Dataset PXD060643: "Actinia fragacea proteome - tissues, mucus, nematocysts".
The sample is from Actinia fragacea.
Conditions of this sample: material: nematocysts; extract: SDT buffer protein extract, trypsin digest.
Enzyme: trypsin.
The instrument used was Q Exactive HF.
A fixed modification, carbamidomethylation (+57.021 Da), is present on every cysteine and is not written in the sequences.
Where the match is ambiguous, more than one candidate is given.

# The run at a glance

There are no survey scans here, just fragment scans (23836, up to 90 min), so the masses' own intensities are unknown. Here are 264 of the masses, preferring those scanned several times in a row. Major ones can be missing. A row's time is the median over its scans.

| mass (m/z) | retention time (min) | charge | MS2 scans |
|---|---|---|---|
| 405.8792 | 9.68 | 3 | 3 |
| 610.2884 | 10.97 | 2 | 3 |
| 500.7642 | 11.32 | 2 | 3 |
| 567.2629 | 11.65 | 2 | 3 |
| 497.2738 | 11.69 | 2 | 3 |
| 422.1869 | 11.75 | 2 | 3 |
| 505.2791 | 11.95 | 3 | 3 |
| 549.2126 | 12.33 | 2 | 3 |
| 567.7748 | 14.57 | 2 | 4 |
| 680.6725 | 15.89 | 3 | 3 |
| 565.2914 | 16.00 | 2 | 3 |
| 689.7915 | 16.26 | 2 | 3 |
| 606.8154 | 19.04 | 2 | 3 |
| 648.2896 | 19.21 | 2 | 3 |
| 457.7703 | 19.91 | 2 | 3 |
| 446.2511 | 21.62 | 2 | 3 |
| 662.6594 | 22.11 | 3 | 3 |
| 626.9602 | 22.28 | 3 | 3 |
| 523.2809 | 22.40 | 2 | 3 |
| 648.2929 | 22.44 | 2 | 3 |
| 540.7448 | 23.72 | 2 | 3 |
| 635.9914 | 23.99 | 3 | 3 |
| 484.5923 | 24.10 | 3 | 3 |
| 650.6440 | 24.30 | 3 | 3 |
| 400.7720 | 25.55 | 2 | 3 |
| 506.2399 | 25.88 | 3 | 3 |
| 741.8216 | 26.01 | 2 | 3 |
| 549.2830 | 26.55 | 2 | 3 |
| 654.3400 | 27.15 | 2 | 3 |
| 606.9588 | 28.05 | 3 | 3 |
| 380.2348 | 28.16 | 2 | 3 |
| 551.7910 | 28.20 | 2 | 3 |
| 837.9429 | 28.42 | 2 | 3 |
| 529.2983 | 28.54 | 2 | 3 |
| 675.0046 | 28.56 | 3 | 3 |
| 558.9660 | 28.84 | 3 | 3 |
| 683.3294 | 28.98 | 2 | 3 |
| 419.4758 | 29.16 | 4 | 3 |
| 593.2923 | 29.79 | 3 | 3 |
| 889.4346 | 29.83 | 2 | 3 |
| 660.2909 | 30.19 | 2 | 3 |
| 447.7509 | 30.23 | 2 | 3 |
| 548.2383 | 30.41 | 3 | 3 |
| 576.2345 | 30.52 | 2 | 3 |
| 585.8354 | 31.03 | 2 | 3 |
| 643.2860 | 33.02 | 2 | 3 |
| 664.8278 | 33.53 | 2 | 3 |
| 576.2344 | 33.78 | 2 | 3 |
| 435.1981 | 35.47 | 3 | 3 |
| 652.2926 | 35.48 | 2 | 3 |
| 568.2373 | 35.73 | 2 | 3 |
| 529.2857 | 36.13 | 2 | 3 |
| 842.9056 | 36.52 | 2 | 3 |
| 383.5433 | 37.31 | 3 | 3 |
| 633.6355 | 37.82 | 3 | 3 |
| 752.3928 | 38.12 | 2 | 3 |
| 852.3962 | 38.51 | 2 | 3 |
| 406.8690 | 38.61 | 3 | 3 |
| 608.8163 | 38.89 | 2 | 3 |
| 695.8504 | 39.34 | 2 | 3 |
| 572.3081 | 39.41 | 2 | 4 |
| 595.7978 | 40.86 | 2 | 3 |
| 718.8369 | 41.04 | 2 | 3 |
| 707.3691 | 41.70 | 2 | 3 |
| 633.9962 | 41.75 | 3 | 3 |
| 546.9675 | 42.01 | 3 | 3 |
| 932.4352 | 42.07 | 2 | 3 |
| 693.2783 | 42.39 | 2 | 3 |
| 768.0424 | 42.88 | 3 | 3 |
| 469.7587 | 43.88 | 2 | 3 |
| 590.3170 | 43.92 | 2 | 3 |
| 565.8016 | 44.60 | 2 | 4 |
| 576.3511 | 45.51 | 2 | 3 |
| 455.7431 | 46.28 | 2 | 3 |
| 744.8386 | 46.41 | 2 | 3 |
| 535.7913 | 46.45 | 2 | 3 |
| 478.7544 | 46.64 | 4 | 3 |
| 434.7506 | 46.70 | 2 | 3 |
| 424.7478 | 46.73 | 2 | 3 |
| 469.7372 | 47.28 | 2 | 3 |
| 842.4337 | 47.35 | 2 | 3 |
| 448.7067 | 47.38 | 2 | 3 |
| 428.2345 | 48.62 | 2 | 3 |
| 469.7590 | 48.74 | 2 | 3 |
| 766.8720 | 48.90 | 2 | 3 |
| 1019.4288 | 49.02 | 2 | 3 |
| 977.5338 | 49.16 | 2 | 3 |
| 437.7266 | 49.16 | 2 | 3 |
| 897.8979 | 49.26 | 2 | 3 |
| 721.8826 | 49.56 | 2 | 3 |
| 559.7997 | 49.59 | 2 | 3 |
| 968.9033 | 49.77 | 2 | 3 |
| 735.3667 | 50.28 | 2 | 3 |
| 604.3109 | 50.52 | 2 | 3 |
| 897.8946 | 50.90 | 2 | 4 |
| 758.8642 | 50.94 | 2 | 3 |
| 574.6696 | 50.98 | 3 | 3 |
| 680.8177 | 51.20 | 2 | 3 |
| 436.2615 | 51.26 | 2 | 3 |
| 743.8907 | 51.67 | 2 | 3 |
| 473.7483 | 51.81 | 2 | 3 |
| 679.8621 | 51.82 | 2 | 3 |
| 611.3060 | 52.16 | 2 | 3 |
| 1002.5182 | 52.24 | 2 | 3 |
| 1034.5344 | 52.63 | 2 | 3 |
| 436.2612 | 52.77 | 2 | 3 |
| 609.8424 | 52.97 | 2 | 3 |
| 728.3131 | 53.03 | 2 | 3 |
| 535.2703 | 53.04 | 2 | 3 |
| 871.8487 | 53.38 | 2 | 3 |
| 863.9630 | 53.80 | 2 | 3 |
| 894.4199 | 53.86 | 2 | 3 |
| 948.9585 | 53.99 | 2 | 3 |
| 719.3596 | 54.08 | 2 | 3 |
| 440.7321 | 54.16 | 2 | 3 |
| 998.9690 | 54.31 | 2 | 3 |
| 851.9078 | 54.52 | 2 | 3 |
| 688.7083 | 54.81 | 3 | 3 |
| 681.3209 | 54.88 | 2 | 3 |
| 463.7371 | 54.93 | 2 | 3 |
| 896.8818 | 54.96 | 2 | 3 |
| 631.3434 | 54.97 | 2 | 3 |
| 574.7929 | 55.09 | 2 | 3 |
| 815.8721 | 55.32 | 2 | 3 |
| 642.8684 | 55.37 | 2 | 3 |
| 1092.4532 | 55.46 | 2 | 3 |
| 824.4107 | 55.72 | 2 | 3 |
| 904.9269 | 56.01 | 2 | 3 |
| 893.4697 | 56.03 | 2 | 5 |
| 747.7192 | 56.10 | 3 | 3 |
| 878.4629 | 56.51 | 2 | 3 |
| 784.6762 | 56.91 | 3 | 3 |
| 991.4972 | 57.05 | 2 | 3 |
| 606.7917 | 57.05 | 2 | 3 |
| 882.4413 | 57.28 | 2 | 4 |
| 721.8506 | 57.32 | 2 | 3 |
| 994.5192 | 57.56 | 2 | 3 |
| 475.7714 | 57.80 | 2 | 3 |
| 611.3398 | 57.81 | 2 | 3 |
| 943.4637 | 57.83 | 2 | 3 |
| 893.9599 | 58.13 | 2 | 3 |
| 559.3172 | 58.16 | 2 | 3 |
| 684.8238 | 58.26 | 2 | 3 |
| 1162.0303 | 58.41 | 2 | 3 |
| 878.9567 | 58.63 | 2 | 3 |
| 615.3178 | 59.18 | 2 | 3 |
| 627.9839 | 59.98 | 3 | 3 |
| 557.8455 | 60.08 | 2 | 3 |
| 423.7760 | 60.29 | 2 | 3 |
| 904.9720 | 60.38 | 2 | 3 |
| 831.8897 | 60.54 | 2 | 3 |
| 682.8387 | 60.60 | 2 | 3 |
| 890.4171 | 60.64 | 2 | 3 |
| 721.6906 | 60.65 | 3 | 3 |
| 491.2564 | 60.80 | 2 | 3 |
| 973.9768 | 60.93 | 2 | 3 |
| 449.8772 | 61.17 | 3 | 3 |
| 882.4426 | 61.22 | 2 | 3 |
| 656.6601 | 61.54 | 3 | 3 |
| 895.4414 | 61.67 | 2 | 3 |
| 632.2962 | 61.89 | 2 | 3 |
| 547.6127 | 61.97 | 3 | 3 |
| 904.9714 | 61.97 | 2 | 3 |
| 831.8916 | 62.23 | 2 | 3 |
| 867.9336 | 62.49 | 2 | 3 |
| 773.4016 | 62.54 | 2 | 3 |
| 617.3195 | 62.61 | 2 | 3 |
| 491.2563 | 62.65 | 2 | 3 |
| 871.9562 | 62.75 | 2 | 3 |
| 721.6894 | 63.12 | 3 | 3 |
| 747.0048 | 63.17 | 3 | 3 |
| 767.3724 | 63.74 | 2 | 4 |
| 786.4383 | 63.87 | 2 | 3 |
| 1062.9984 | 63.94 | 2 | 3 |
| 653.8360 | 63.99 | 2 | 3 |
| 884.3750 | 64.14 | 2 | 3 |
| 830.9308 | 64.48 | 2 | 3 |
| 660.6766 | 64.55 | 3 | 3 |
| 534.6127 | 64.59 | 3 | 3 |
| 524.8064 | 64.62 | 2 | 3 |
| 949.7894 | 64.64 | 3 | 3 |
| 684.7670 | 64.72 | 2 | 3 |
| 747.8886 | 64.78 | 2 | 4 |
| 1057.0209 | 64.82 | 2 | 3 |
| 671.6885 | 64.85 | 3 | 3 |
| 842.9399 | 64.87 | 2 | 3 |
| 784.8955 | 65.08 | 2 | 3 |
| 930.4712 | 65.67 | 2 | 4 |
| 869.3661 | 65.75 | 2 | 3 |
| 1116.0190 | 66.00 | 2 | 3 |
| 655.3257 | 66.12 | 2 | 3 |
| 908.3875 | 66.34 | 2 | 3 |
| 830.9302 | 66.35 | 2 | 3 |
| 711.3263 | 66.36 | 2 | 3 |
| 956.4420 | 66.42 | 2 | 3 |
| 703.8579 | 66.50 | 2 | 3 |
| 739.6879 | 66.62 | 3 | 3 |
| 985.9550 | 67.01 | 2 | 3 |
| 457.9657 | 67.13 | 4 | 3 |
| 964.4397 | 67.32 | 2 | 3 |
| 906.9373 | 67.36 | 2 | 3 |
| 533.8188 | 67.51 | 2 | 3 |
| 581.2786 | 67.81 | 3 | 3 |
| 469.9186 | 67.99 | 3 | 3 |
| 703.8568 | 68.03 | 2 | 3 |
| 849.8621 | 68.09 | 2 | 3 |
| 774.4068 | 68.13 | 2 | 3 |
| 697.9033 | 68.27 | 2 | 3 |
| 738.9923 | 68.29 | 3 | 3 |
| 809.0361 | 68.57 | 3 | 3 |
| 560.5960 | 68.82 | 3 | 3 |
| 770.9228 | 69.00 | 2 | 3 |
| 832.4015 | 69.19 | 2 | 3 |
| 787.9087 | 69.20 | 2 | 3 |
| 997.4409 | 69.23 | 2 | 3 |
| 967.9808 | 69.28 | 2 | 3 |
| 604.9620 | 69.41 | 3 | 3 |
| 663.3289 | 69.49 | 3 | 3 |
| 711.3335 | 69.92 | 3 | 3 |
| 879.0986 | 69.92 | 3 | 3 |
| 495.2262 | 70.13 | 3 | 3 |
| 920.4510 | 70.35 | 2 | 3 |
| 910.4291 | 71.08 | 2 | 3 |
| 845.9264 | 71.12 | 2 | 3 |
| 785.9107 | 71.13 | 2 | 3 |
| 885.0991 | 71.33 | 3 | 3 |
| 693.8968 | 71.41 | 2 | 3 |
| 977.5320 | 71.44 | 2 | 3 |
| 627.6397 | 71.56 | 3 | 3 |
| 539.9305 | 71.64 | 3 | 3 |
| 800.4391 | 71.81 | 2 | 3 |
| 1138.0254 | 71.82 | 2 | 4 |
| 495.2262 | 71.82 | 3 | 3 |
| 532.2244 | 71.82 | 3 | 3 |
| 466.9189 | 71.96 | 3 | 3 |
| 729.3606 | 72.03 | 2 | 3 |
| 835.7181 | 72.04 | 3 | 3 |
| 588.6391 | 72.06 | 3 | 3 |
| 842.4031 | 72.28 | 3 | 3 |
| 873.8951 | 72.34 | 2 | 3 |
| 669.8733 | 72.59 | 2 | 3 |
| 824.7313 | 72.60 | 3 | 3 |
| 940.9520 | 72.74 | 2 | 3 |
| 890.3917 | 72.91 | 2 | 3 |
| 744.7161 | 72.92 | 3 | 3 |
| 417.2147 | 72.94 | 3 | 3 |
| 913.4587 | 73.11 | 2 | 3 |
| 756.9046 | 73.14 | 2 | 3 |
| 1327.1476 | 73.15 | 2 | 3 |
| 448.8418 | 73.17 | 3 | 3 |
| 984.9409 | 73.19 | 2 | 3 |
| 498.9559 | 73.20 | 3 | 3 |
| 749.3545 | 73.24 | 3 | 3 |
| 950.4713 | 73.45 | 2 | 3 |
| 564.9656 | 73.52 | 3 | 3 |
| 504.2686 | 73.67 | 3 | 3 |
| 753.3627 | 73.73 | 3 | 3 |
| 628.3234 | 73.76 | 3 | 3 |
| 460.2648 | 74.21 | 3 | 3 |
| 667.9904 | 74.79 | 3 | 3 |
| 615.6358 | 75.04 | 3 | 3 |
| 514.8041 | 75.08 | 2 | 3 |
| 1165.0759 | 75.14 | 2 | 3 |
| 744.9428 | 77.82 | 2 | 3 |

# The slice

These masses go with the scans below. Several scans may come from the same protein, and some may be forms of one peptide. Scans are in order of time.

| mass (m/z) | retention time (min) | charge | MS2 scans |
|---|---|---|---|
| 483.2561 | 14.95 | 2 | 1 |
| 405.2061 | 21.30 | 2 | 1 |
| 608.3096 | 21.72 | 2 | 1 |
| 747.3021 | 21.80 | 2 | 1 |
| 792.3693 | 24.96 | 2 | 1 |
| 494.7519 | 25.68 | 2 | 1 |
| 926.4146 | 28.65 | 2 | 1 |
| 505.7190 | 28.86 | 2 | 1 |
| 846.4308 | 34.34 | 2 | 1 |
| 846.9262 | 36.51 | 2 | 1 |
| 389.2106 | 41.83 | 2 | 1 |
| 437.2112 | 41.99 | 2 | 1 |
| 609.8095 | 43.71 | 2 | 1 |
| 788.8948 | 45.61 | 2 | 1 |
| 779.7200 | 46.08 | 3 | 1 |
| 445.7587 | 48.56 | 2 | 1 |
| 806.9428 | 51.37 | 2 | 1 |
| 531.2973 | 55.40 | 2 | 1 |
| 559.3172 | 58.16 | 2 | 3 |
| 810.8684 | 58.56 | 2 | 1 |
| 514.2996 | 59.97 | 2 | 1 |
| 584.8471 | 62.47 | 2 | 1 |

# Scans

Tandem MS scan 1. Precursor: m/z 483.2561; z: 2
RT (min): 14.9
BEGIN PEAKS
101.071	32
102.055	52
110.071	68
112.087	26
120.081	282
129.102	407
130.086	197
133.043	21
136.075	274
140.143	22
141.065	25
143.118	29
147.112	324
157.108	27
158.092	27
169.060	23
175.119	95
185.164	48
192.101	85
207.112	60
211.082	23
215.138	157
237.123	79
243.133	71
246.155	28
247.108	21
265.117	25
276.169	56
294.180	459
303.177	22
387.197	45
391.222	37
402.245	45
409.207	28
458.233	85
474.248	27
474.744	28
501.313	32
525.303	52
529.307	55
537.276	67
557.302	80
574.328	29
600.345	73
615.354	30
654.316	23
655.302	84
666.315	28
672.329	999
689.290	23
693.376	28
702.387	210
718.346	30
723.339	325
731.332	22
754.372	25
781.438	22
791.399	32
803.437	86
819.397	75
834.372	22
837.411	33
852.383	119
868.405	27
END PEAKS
Peak assignments: 102.055 = imm(E) | 112.087 = imm(R-NH3) | 120.081 = imm(F) | 129.102 = y1-H2O | 130.086 = y1-NH3 | 147.112 = y1 | 276.169 = y2-H2O | 294.180 = y2 | 387.197 = b3 | 409.207 = y3 | 458.233 = b4 | 474.248 = p-H2O^2+ | 474.744 = p-NH3^2+ | 529.307 = a5 | 557.302 = b5 | 654.316 = b6-H2O | 655.302 = b6-NH3 | 672.329 = b6 | 791.399 = a7 | 819.397 = b7
Likeliest peptide: RTEAVDFK
Probability correct: 0.99
Could also be: -
From: Programmed cell death 6-interacting protein-like (LOC116298363, A0A6P8IB78, Actinia tenebrosa)

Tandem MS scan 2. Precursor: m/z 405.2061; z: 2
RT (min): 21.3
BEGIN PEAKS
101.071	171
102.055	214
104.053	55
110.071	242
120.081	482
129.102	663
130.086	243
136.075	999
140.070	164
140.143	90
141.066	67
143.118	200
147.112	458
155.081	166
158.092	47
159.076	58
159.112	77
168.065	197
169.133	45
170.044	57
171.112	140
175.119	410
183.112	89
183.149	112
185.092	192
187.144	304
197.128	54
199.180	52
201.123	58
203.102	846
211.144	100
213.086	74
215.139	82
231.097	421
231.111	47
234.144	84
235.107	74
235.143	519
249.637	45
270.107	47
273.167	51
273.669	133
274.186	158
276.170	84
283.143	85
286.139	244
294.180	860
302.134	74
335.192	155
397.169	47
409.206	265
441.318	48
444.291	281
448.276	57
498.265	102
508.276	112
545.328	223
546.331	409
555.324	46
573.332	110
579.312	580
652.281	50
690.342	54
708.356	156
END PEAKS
Compared with scan 1, this peptide measures about 156.10 Da lighter. Shared peaks include that scan's y1, y2 and y3. Moved by the same mass: scan 1's b3 to 231.097 (b2 here), b4 to 302.134 (b3 here).
Peak assignments: 102.055 = imm(E) | 120.081 = imm(F) | 129.102 = y1-H2O | 130.086 = y1-NH3 | 147.112 = y1 | 203.102 = a2 | 213.086 = b2-H2O | 231.097 = b2 | 276.170 = y2-H2O | 286.139 = int AVD | 294.180 = y2 | 302.134 = b3 | 409.206 = y3 | 508.276 = y4 | 579.312 = y5 | 690.342 = y6-H2O | 708.356 = y6
Likeliest peptide: TEAVDFK
Probability correct: 0.99
Could also be: -
From: Programmed cell death 6-interacting protein-like (LOC116298363, A0A6P8IB78, Actinia tenebrosa)

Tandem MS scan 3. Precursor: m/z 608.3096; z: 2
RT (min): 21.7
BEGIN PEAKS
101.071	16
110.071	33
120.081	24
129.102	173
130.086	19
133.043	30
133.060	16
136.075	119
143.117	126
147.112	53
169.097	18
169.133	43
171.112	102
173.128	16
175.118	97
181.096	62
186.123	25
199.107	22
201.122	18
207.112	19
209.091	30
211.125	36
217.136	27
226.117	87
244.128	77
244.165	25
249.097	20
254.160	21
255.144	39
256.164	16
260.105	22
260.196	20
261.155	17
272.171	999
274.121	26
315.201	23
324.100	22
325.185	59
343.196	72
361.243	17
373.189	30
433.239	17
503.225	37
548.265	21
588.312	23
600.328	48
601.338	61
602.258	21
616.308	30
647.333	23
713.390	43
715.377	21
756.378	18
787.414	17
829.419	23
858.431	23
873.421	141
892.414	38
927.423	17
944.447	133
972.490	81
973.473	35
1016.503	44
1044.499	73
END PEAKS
Peak assignments: 133.043 = imm(C(cam)) | 175.118 = y1 | 226.117 = b2-H2O | 244.128 = b2 | 254.160 = y2-H2O | 255.144 = y2-NH3 | 260.105 = int VC | 272.171 = y2 | 274.121 = int CI | 315.201 = a3 | 325.185 = b3-H2O | 343.196 = b3 | 373.189 = int VCI | 503.225 = b4 | 588.312 = a5 | 616.308 = b5 | 713.390 = y6 | 715.377 = b6 | 829.419 = b7 | 873.421 = y7 | 927.423 = b8-NH3 | 944.447 = b8 | 972.490 = y8
Likeliest peptide: DKVCIVNDPR
Probability correct: 0.99
Could also be: -
From: Bleomycin hydrolase (LOC116295917, A0A6P8I4L2, Actinia tenebrosa)

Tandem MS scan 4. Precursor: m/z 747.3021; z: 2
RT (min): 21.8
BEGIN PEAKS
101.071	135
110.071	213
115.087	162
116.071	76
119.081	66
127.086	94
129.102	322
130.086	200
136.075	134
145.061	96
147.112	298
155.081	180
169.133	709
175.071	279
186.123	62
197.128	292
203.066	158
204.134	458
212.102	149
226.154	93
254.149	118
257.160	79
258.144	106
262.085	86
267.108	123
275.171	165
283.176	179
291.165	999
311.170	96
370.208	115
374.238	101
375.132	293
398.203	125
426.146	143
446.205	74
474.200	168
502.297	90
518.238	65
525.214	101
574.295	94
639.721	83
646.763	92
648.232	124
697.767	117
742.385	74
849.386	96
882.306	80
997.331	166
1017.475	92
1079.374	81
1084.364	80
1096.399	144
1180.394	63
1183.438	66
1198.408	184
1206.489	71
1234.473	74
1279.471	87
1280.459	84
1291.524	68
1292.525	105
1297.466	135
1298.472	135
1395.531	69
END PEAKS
Peak assignments: -
Likeliest peptide: not identified

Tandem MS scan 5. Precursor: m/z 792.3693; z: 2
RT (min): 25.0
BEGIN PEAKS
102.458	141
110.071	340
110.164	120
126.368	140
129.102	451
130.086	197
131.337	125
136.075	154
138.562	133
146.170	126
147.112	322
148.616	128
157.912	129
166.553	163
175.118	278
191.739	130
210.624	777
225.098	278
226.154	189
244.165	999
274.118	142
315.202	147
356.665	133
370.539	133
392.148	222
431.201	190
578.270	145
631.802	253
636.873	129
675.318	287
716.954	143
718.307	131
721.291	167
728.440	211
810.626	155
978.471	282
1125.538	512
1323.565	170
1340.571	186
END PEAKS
Peak assignments: 110.071 = imm(H) | 129.102 = y1-H2O | 130.086 = y1-NH3 | 136.075 = imm(Y) | 147.112 = y1 | 225.098 = int SH | 226.154 = y2-H2O | 244.165 = y2 | 315.202 = y3 | 631.802 = y12^2+ | 675.318 = y13^2+ | 721.291 = b6 | 978.471 = y10 | 1125.538 = y11 | 1340.571 = b13
Likeliest peptide: YASHFDVTSSSSAPK
Probability correct: 0.99
Could also be: -
From: Arsenite methyltransferase (LOC116304912, A0A6P8IX11, Actinia tenebrosa)

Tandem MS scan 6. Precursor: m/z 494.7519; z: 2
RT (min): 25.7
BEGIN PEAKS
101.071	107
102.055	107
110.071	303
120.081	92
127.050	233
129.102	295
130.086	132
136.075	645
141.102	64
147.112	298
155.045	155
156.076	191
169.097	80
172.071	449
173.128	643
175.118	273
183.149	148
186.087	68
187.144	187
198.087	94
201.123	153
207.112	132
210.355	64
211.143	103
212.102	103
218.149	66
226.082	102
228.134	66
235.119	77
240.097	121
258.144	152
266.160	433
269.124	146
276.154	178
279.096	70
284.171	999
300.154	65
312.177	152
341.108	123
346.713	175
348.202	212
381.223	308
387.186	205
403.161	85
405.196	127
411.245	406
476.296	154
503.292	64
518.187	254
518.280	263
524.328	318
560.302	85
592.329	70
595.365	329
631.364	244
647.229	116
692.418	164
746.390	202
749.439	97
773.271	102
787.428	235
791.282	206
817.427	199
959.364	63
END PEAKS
Peak assignments: 102.055 = imm(E) | 129.102 = y1-H2O | 130.086 = y1-NH3 | 147.112 = y1 | 155.045 = b2-NH3 | 172.071 = b2 | 226.082 = b3-NH3 | 258.144 = y2-H2O | 276.154 = y2 | 300.154 = int ADL | 341.108 = b4-NH3 | 387.186 = y3-H2O | 405.196 = y3 | 518.280 = y4 | 631.364 = y5 | 746.390 = y6 | 817.427 = y7
Likeliest peptide: GNADLLEEK
Probability correct: 0.99
Could also be: -
From: Protein-L-isoaspartate(D-aspartate) O-methyltransferase (LOC116289658, A0A6P8HIQ0, Actinia tenebrosa)

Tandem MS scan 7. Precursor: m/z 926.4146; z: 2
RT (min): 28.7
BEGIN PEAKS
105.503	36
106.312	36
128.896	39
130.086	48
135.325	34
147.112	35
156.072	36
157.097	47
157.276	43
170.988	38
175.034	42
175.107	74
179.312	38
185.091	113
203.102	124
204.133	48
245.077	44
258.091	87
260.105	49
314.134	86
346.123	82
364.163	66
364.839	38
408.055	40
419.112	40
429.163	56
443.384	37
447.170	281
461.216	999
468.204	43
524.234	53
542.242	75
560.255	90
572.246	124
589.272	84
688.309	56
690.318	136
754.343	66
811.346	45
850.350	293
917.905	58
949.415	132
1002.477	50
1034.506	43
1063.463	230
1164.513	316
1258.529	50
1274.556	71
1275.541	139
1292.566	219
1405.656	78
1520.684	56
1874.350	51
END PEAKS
Peak assignments: 130.086 = y1-NH3 | 147.112 = y1 | 175.107 = a2 | 185.091 = b2-H2O | 203.102 = b2 | 204.133 = y2 | 245.077 = int ED | 258.091 = int PC | 260.105 = int VC | 314.134 = b3-H2O | 346.123 = int TED | 364.163 = y3 | 429.163 = b4-H2O | 447.170 = b4 | 461.216 = y4 | 542.242 = b5-H2O | 560.255 = b5 | 572.246 = y5-NH3 | 589.272 = y5 | 688.309 = b6 | 690.318 = y6 | 850.350 = y7 | 917.905 = p-NH3^2+ | 949.415 = y8 | 1002.477 = b9 | 1063.463 = y9 | 1164.513 = y10 | 1274.556 = y11-H2O | 1275.541 = y11-NH3 | 1292.566 = y11 | 1405.656 = y12 | 1520.684 = y13
Likeliest peptide: TTEDLQTNVCTQPCGK
Probability correct: 0.99
Could also be: -
From: Arsenite methyltransferase (LOC116304912, A0A6P8IX11, Actinia tenebrosa)

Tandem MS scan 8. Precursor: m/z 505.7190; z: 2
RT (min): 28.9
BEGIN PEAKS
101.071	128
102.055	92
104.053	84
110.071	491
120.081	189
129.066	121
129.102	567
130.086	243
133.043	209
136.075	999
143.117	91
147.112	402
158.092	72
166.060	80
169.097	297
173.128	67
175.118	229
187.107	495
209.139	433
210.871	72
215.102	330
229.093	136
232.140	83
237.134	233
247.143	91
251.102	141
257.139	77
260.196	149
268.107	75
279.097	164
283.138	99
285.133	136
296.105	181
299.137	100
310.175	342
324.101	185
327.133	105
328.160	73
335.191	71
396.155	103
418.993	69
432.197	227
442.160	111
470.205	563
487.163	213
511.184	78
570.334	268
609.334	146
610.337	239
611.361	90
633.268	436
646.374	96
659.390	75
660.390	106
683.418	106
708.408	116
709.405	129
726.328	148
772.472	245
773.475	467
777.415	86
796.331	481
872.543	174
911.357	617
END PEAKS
Peak assignments: 129.102 = y1-H2O | 130.086 = y1-NH3 | 133.043 = imm(C(cam)) | 136.075 = imm(Y) | 147.112 = y1 | 187.107 = a2 | 215.102 = b2 | 310.175 = y2 | 442.160 = int DYY | 470.205 = y3 | 487.163 = int YYC | 633.268 = y4 | 796.331 = y5 | 911.357 = y6
Likeliest peptide: VDYYCYK
Probability correct: 0.99
Could also be: -
From: Uncharacterized protein LOC116293699 (LOC116293699, A0A6P8HKW3, Actinia tenebrosa)

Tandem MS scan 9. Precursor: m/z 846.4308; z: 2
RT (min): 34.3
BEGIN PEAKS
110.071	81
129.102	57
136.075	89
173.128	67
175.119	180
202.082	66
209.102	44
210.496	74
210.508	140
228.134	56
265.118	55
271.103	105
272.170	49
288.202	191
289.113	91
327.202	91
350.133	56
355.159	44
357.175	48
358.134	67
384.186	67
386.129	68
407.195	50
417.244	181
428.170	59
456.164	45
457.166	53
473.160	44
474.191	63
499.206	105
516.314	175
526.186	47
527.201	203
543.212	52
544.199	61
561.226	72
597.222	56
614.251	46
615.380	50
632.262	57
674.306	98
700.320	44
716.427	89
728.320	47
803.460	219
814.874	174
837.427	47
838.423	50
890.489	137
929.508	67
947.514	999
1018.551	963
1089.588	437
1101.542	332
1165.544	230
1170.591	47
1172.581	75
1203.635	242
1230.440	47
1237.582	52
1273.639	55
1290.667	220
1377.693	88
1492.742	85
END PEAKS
Peak assignments: 173.128 = a2 | 175.119 = y1 | 202.082 = int SN | 271.103 = int SSN-H2O | 288.202 = y2 | 289.113 = int SSN | 384.186 = b5-H2O | 417.244 = y3 | 516.314 = y4 | 615.380 = y5 | 674.306 = b8 | 716.427 = y6 | 728.320 = b9-NH3 | 803.460 = y7 | 837.427 = p-H2O^2+ | 890.489 = y8 | 929.508 = y9-H2O | 947.514 = y9 | 1018.551 = y10 | 1089.588 = y11 | 1203.635 = y12 | 1273.639 = y13-NH3 | 1290.667 = y13 | 1377.693 = y14
Likeliest peptide: ISGGSSNAAGSSTVVELR
Probability correct: 0.99
Could also be: -
From: Programmed cell death 6-interacting protein-like (LOC116298363, A0A6P8IB78, Actinia tenebrosa)

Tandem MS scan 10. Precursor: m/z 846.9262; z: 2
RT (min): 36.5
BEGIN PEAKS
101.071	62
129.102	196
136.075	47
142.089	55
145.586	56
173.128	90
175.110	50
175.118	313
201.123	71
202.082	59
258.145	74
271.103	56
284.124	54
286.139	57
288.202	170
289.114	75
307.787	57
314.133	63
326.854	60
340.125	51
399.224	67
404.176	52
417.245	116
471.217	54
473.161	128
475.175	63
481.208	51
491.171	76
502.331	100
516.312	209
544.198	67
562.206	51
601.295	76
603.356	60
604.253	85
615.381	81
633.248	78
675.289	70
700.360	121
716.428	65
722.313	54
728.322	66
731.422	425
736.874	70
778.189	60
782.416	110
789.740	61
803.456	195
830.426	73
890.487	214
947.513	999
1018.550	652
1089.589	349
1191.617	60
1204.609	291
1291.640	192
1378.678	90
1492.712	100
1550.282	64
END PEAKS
Compared with scan 9, the neutral mass is about 0.99 Da heavier. Shared peaks include scan 9's y4, y5, y6, y7, y8, y9, y10 and y11. Shifted by that mass: that scan's b8 to 675.289, y12 to 1204.609, y13 to 1291.640, y14 to 1378.678.
Peak assignments: 173.128 = a2 | 175.118 = y1 | 201.123 = b2 | 202.082 = int SGG | 258.145 = b3 | 288.202 = y2 | 289.114 = int SGGS | 417.245 = y3 | 471.217 = b6-H2O | 516.312 = y4 | 604.253 = b7 | 615.381 = y5 | 675.289 = b8 | 716.428 = y6 | 728.322 = b9-H2O | 803.456 = y7 | 890.487 = y8 | 947.513 = y9 | 1018.550 = y10 | 1089.589 = y11 | 1204.609 = y12 | 1291.640 = y13 | 1378.678 = y14 | 1492.712 = y16
Likeliest peptide: ISGGSSN[Deamidated]AAGSSTVVELR
Probability correct: 0.99
Could also be: -
From: Programmed cell death 6-interacting protein-like (LOC116298363, A0A6P8IB78, Actinia tenebrosa)

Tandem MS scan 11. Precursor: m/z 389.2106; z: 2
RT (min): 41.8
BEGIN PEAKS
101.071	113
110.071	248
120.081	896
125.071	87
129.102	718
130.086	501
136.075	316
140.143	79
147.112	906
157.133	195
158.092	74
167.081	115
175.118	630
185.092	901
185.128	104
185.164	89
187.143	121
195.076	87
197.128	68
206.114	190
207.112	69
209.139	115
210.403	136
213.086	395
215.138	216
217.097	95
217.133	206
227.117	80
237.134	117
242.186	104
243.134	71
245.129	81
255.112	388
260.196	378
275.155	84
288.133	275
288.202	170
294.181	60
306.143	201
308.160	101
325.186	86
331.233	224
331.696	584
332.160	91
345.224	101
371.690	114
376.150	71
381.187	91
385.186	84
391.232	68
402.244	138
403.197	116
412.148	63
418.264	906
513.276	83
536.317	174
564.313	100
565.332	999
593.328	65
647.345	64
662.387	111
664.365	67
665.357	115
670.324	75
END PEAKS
Peak assignments: 120.081 = imm(F) | 129.102 = y1-H2O | 130.086 = y1-NH3 | 147.112 = y1 | 157.133 = int AL-CO | 185.092 = a2 | 185.128 = int AL | 195.076 = b2-H2O | 213.086 = b2 | 217.133 = int PF-CO | 242.186 = y2-H2O | 245.129 = int PF | 260.196 = y2 | 288.133 = int FSA-H2O | 306.143 = int FSA | 331.233 = y3 | 331.696 = y6^2+ | 332.160 = a3 | 403.197 = int PFSA | 418.264 = y4 | 565.332 = y5 | 662.387 = y6
Likeliest peptide: DPFSALK
Probability correct: 0.99
Could also be: -
From: Bifunctional epoxide hydrolase 2-like (LOC116301187, A0A6P8IH33, Actinia tenebrosa)

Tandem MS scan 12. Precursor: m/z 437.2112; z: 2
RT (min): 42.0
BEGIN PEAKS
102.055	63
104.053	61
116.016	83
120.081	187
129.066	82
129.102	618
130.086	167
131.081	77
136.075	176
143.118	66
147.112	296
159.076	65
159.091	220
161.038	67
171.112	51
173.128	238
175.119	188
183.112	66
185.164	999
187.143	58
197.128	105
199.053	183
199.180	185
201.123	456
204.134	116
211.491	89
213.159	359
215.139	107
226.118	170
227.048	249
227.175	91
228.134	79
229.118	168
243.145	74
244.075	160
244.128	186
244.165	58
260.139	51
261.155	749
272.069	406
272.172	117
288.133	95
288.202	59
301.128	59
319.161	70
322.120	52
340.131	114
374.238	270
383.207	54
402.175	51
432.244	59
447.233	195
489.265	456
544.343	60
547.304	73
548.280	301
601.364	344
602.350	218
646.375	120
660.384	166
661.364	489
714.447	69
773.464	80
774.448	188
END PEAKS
Peak assignments: -
Likeliest peptide: no confident match

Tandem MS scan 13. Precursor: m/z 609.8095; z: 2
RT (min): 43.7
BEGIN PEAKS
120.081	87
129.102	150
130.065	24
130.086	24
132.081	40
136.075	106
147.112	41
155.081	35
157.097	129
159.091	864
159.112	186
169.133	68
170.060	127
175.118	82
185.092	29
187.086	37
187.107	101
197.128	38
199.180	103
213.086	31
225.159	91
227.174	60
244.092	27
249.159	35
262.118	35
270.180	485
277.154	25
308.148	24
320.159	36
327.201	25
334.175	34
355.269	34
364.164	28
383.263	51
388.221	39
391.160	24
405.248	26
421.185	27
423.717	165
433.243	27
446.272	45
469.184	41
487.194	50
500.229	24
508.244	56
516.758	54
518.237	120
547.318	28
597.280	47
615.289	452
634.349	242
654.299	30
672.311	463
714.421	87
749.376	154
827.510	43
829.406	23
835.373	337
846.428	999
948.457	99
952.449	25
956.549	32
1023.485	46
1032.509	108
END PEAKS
Peak assignments: 159.091 = imm(W) | 159.112 = a2 | 175.118 = y1 | 185.092 = int PD-CO | 187.107 = b2 | 213.086 = int PD | 423.717 = y8^2+ | 446.272 = y4 | 508.244 = y9-NH3^2+ | 516.758 = y9^2+ | 547.318 = y5 | 634.349 = y6 | 749.376 = y7 | 829.406 = y8-NH3 | 846.428 = y8 | 1032.509 = y9
Likeliest peptide: SVWPDSTSAIR
Probability correct: 0.99
Could also be: -
From: Bleomycin hydrolase (LOC116295917, A0A6P8I4L2, Actinia tenebrosa)

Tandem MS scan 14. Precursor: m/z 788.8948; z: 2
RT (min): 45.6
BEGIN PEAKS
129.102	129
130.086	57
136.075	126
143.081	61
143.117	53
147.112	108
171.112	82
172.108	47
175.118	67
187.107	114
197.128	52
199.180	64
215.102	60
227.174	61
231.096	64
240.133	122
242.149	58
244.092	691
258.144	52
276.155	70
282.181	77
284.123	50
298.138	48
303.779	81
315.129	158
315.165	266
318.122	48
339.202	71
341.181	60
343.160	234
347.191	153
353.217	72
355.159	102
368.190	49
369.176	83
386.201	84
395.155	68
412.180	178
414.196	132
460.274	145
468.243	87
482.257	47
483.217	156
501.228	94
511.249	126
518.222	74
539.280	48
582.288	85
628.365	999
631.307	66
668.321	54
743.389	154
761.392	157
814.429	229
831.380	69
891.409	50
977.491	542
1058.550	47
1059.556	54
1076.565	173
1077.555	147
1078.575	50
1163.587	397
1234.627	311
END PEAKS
Peak assignments: 129.102 = y1-H2O | 130.086 = y1-NH3 | 136.075 = imm(Y) | 143.117 = int VA-CO | 147.112 = y1 | 171.112 = int VA | 187.107 = int SV | 215.102 = int DV | 244.092 = b3 | 258.144 = y2-H2O | 276.155 = y2 | 282.181 = int PAL | 284.123 = int ADP | 315.165 = a4 | 343.160 = b4 | 347.191 = y3 | 353.217 = int PALA | 355.159 = int ADPA | 386.201 = a5 | 414.196 = b5 | 460.274 = y4 | 482.257 = int PALAE | 483.217 = b6-H2O | 501.228 = b6 | 582.288 = b7-H2O | 628.365 = y6 | 743.389 = y7 | 814.429 = y8 | 977.491 = y9 | 1058.550 = y10-H2O | 1059.556 = y10-H2O isotope | 1076.565 = y10 | 1163.587 = y11 | 1234.627 = y12
Likeliest peptide: AGDVASVYADPALAEK
Probability correct: 0.99
Could also be: -
From: UDP-glucose 4-epimerase (LOC116288782, A0A6P8H534, Actinia tenebrosa)

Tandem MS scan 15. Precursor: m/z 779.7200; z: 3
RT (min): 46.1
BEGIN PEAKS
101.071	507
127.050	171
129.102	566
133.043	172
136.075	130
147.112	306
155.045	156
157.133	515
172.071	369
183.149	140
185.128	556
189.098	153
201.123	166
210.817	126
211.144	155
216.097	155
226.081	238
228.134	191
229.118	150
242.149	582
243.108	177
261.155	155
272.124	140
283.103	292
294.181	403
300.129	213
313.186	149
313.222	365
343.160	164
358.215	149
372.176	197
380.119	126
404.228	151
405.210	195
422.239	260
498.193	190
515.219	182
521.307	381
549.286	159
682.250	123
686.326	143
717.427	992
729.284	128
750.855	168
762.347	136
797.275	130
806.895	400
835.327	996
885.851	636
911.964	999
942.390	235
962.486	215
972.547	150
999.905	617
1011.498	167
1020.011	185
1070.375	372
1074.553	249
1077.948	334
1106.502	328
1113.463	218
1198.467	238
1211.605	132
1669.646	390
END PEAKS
Peak assignments: 101.071 = imm(Q) | 129.102 = y1-H2O | 133.043 = imm(C(cam)) | 147.112 = y1 | 155.045 = b2-NH3 | 172.071 = b2 | 243.108 = int GNA | 261.155 = y4^2+ | 283.103 = b3-NH3 | 294.181 = y2 | 300.129 = b3 | 404.228 = y3-H2O | 405.210 = y3-NH3 | 422.239 = y3 | 498.193 = b5-NH3 | 515.219 = b5 | 521.307 = y4 | 686.326 = y12^2+ | 717.427 = y6 | 806.895 = y14^2+ | 911.964 = y16^2+ | 962.486 = y17^2+ | 1074.553 = y10 | 1211.605 = y11
Likeliest peptide: GNQNTPILQCHGNADPVVQFK
Probability correct: 0.99
Could also be: -
From: palmitoyl-protein hydrolase (LOC116296198, A0A6P8HUF7, Actinia tenebrosa)

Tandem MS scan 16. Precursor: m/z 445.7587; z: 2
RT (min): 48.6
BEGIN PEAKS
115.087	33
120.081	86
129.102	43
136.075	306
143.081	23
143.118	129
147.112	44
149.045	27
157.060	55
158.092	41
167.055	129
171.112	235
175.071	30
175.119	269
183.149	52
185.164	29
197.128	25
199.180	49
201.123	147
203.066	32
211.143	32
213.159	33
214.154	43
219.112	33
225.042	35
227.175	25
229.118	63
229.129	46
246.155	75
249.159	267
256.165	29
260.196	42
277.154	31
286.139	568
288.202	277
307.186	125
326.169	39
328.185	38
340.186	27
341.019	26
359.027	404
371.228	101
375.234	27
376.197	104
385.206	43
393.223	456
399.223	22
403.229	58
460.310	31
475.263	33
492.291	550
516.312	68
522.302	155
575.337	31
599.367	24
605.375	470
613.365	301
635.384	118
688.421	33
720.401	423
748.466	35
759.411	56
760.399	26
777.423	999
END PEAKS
Peak assignments: 120.081 = imm(F) | 143.118 = a2 | 158.092 = y1-NH3 | 171.112 = b2 | 175.119 = y1 | 185.164 = int LV-CO | 201.123 = int DL-CO | 213.159 = int LV | 219.112 = int FA | 229.118 = int DL | 229.129 = y2-NH3 | 246.155 = y2 | 286.139 = b3 | 328.185 = int DLV | 371.228 = a4 | 376.197 = y3-NH3 | 385.206 = int GDLV | 393.223 = y3 | 399.223 = b4 | 475.263 = y4-NH3 | 492.291 = y4 | 605.375 = y5 | 720.401 = y6 | 759.411 = y7-H2O | 760.399 = y7-NH3 | 777.423 = y7
Likeliest peptide: LGDLVFAR
Probability correct: 0.99
Could also be: -
From: Programmed cell death 6-interacting protein-like (LOC116298363, A0A6P8IB78, Actinia tenebrosa)

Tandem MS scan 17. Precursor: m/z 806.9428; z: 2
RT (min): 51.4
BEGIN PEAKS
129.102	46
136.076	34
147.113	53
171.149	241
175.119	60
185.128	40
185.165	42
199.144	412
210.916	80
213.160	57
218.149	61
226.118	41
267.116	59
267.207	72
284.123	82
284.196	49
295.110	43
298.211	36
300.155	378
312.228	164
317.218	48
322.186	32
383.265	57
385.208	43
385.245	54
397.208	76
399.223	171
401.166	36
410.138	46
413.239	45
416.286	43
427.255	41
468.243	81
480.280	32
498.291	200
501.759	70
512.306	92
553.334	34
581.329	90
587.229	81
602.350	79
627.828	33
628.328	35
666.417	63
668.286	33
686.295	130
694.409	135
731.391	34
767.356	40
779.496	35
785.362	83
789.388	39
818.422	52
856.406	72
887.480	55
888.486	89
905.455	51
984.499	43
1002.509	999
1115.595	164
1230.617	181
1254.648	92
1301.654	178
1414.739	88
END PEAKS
Peak assignments: 129.102 = y1-H2O | 147.113 = y1 | 171.149 = a2 | 185.128 = int IA | 185.165 = int VI-CO | 199.144 = b2 | 213.160 = int VI | 218.149 = y2 | 284.196 = int VIA | 300.155 = int IAD | 312.228 = b3 | 317.218 = y3 | 383.265 = b4 | 385.208 = int LPSS | 397.208 = int ADLP | 399.223 = int VIAD | 401.166 = int PSSE | 413.239 = int IADL | 416.286 = y4 | 480.280 = b5-H2O | 498.291 = b5 | 501.759 = y10^2+ | 587.229 = int PSSEGE | 602.350 = y6 | 731.391 = y7 | 818.422 = y8 | 905.455 = y9 | 984.499 = y10-H2O | 1002.509 = y10 | 1115.595 = y11 | 1230.617 = y12 | 1301.654 = y13 | 1414.739 = y14
Likeliest peptide: VVIADLPSSEGEVVAK
Probability correct: 0.99
Could also be: -
From: 3-hydroxyacyl-CoA dehydrogenase type-2 (LOC116304314, A0A6P8ISE0, Actinia tenebrosa)

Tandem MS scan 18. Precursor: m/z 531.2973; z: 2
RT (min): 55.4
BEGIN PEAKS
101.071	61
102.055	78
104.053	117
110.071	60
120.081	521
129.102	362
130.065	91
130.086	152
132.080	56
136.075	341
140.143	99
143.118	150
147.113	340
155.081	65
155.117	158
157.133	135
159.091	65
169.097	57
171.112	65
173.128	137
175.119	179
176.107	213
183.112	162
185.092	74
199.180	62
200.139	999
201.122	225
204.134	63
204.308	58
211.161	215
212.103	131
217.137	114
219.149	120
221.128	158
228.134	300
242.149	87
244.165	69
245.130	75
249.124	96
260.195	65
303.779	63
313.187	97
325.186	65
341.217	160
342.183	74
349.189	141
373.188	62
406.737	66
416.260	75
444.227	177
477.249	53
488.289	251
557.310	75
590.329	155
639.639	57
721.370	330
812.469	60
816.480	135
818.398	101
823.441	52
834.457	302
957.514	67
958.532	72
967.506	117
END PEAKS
Peak assignments: 101.071 = imm(Q) | 104.053 = imm(M) | 129.102 = y1-H2O | 130.086 = y1-NH3 | 147.113 = y1 | 200.139 = a2 | 228.134 = b2 | 313.187 = int IQA | 341.217 = b3 | 349.189 = y3 | 373.188 = int MIQ | 444.227 = int MIQA | 477.249 = y4 | 590.329 = y5 | 721.370 = y6 | 834.457 = y7
Likeliest peptide: NLLMIQAMK
Probability correct: 0.99
Could also be: -
From: Signal recognition particle subunit SRP68 (LOC116307455, A0A6P8J9Q9, Actinia tenebrosa)

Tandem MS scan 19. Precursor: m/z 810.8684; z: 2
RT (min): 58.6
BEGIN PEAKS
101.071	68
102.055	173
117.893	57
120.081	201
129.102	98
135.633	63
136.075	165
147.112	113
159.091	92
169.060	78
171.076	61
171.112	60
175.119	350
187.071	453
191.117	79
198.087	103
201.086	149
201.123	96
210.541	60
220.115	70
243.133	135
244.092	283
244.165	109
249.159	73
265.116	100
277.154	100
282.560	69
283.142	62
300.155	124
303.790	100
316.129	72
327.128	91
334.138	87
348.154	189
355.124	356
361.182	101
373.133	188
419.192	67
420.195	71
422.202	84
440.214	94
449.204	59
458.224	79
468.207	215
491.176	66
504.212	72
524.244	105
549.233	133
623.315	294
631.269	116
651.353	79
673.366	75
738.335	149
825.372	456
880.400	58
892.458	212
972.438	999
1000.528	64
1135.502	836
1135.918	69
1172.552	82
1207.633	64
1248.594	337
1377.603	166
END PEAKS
Peak assignments: 102.055 = a1 | 120.081 = imm(F) | 136.075 = imm(Y) | 169.060 = b2-H2O | 175.119 = y1 | 187.071 = b2 | 243.133 = int EL | 244.092 = b3 | 249.159 = int LY-CO | 277.154 = int LY | 300.155 = int GEL | 355.124 = b4-H2O | 361.182 = y3 | 373.133 = b4 | 449.204 = int FSDV | 468.207 = b5-H2O | 524.244 = y4 | 623.315 = y5 | 631.269 = b6-H2O | 738.335 = y6 | 825.372 = y7 | 972.438 = y8 | 1135.502 = y9 | 1248.594 = y10
Likeliest peptide: EGGELYFSDVYADR
Probability correct: 0.90
Could also be: -
From: Arsenite methyltransferase (LOC116304912, A0A6P8IX11, Actinia tenebrosa)

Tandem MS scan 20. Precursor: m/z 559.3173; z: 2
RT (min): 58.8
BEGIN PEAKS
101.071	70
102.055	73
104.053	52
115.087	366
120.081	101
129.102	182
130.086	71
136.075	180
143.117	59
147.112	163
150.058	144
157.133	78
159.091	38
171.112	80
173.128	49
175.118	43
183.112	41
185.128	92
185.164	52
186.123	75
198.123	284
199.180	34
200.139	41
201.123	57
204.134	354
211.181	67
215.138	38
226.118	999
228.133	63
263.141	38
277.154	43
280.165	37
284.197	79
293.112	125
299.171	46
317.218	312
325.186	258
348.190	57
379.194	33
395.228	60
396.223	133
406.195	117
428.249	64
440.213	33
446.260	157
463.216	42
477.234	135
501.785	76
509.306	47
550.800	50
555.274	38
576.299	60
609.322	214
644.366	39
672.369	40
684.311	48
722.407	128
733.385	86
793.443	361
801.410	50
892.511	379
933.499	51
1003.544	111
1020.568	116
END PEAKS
Peak assignments: 101.071 = imm(Q) | 102.055 = imm(E) | 129.102 = y1-H2O | 130.086 = y1-NH3 | 136.075 = imm(Y) | 143.117 = int VA-CO | 147.112 = y1 | 157.133 = int AL-CO | 171.112 = int VA | 185.128 = int AL | 186.123 = y2-H2O | 198.123 = a2 | 200.139 = int QV-CO | 204.134 = y2 | 226.118 = b2 | 228.133 = int QV | 277.154 = int LY | 284.197 = int VAL | 293.112 = int YE | 299.171 = int QVA | 317.218 = y3 | 325.186 = b3 | 348.190 = int ALY | 379.194 = b4-NH3 | 396.223 = b4 | 406.195 = int LYE | 428.249 = y4-H2O | 446.260 = y4 | 463.216 = int YELG | 477.234 = int ALYE | 501.785 = y9-H2O^2+ | 509.306 = b5 | 550.800 = p-NH3^2+ | 609.322 = y5 | 672.369 = b6 | 722.407 = y6 | 793.443 = y7 | 801.410 = b7 | 892.511 = y8 | 1003.544 = y9-NH3 | 1020.568 = y9
Likeliest peptide: PQVALYELGK
Probability correct: 0.99
Could also be: -
From: Uncharacterized protein LOC116293699 (LOC116293699, A0A6P8HKW3, Actinia tenebrosa)

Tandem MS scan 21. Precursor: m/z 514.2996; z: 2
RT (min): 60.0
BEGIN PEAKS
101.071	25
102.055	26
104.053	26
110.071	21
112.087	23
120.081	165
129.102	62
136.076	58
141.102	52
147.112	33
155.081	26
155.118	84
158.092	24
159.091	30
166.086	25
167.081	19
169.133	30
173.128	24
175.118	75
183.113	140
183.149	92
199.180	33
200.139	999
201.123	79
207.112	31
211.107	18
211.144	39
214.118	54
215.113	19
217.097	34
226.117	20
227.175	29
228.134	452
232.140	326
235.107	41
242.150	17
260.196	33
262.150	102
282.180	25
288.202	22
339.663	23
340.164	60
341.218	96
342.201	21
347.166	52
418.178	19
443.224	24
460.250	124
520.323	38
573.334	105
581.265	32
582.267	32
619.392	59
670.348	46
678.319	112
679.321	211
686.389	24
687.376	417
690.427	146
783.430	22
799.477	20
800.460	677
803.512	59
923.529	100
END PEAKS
Peak assignments: -
Likeliest peptide: none found

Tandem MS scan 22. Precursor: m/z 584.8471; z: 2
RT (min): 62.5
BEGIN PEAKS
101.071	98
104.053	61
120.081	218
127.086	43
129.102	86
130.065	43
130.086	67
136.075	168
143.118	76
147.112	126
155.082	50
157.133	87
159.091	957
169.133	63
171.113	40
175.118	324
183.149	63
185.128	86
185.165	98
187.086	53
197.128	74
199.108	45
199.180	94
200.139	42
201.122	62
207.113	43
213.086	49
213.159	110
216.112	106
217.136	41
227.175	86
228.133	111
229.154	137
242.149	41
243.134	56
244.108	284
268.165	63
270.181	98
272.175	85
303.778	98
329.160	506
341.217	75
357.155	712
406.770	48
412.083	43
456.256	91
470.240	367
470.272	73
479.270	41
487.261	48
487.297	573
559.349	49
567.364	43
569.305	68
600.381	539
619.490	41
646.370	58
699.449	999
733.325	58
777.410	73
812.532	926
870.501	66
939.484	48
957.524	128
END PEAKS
Peak assignments: 159.091 = imm(W) | 175.118 = y1 | 185.165 = int IV-CO | 213.159 = int IV | 216.112 = int GW-CO | 244.108 = int GW | 329.160 = a3 | 357.155 = b3 | 406.770 = y7^2+ | 456.256 = int GWIV | 470.240 = b4 | 470.272 = y4-NH3 | 487.297 = y4 | 569.305 = b5 | 600.381 = y5 | 699.449 = y6 | 812.532 = y7
Likeliest peptide: [Acetyl]-AGWIVIPSKR
Probability correct: 0.99
Could also be: -
From: Programmed cell death 6-interacting protein-like (LOC116298363, A0A6P8IB78, Actinia tenebrosa)

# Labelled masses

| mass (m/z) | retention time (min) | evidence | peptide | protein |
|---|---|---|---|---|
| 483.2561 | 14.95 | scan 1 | RTEAVDFK | Programmed cell death 6-interacting protein-like (A0A6P8IB78) |
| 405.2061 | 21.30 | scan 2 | TEAVDFK | Programmed cell death 6-interacting protein-like (A0A6P8IB78) |
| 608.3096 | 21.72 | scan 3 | DKVCIVNDPR | Bleomycin hydrolase (A0A6P8I4L2) |
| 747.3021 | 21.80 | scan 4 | no label | - |
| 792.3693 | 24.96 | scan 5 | YASHFDVTSSSSAPK | Arsenite methyltransferase (A0A6P8IX11) |
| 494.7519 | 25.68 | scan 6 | GNADLLEEK | Protein-L-isoaspartate(D-aspartate) O-methyltransferase (A0A6P8HIQ0) |
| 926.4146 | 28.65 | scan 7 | TTEDLQTNVCTQPCGK | Arsenite methyltransferase (A0A6P8IX11) |
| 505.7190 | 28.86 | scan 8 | VDYYCYK | Uncharacterized protein LOC116293699 (A0A6P8HKW3) |
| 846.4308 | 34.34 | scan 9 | ISGGSSNAAGSSTVVELR | Programmed cell death 6-interacting protein-like (A0A6P8IB78) |
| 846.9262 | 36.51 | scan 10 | ISGGSSN[Deamidated]AAGSSTVVELR | Programmed cell death 6-interacting protein-like (A0A6P8IB78) |
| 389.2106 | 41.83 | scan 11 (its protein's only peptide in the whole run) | DPFSALK | Bifunctional epoxide hydrolase 2-like (A0A6P8IH33) (rests on one peptide) |
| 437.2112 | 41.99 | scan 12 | no label | - |
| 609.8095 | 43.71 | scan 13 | SVWPDSTSAIR | Bleomycin hydrolase (A0A6P8I4L2) |
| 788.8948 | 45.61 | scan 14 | AGDVASVYADPALAEK | UDP-glucose 4-epimerase (A0A6P8H534) |
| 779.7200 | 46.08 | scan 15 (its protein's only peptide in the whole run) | GNQNTPILQCHGNADPVVQFK | palmitoyl-protein hydrolase (A0A6P8HUF7) (rests on one peptide) |
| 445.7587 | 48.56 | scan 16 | LGDLVFAR | Programmed cell death 6-interacting protein-like (A0A6P8IB78) |
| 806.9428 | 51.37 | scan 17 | VVIADLPSSEGEVVAK | 3-hydroxyacyl-CoA dehydrogenase type-2 (A0A6P8ISE0) |
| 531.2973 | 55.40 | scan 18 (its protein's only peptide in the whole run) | NLLMIQAMK | Signal recognition particle subunit SRP68 (A0A6P8J9Q9) (rests on one peptide) |
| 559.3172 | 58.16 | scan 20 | PQVALYELGK | Uncharacterized protein LOC116293699 (A0A6P8HKW3) |
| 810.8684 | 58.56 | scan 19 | EGGELYFSDVYADR | Arsenite methyltransferase (A0A6P8IX11) |
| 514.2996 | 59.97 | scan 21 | no label | - |
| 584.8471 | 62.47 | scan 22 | [Acetyl]-AGWIVIPSKR | Programmed cell death 6-interacting protein-like (A0A6P8IB78) |

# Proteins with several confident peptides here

- Scans 1, 2, 9, 10, 16 and 22: 5 peptides of Programmed cell death 6-interacting protein-like (LOC116298363, A0A6P8IB78, Actinia tenebrosa). These scans cover residues 2-18, 537-554 and 693-700 of its 831 residues.
- Scans 3 and 13: 2 peptides of Bleomycin hydrolase (LOC116295917, A0A6P8I4L2, Actinia tenebrosa). These scans cover residues 168-178 and 271-280 of its 488 residues.
- Scans 5, 7 and 19: 3 peptides of Arsenite methyltransferase (LOC116304912, A0A6P8IX11, Actinia tenebrosa). These scans cover residues 30-45, 184-197 and 323-337 of its 373 residues.
- Scans 8 and 20: 2 peptides of Uncharacterized protein LOC116293699 (LOC116293699, A0A6P8HKW3, Actinia tenebrosa). These scans cover residues 129-135 and 167-176 of its 315 residues.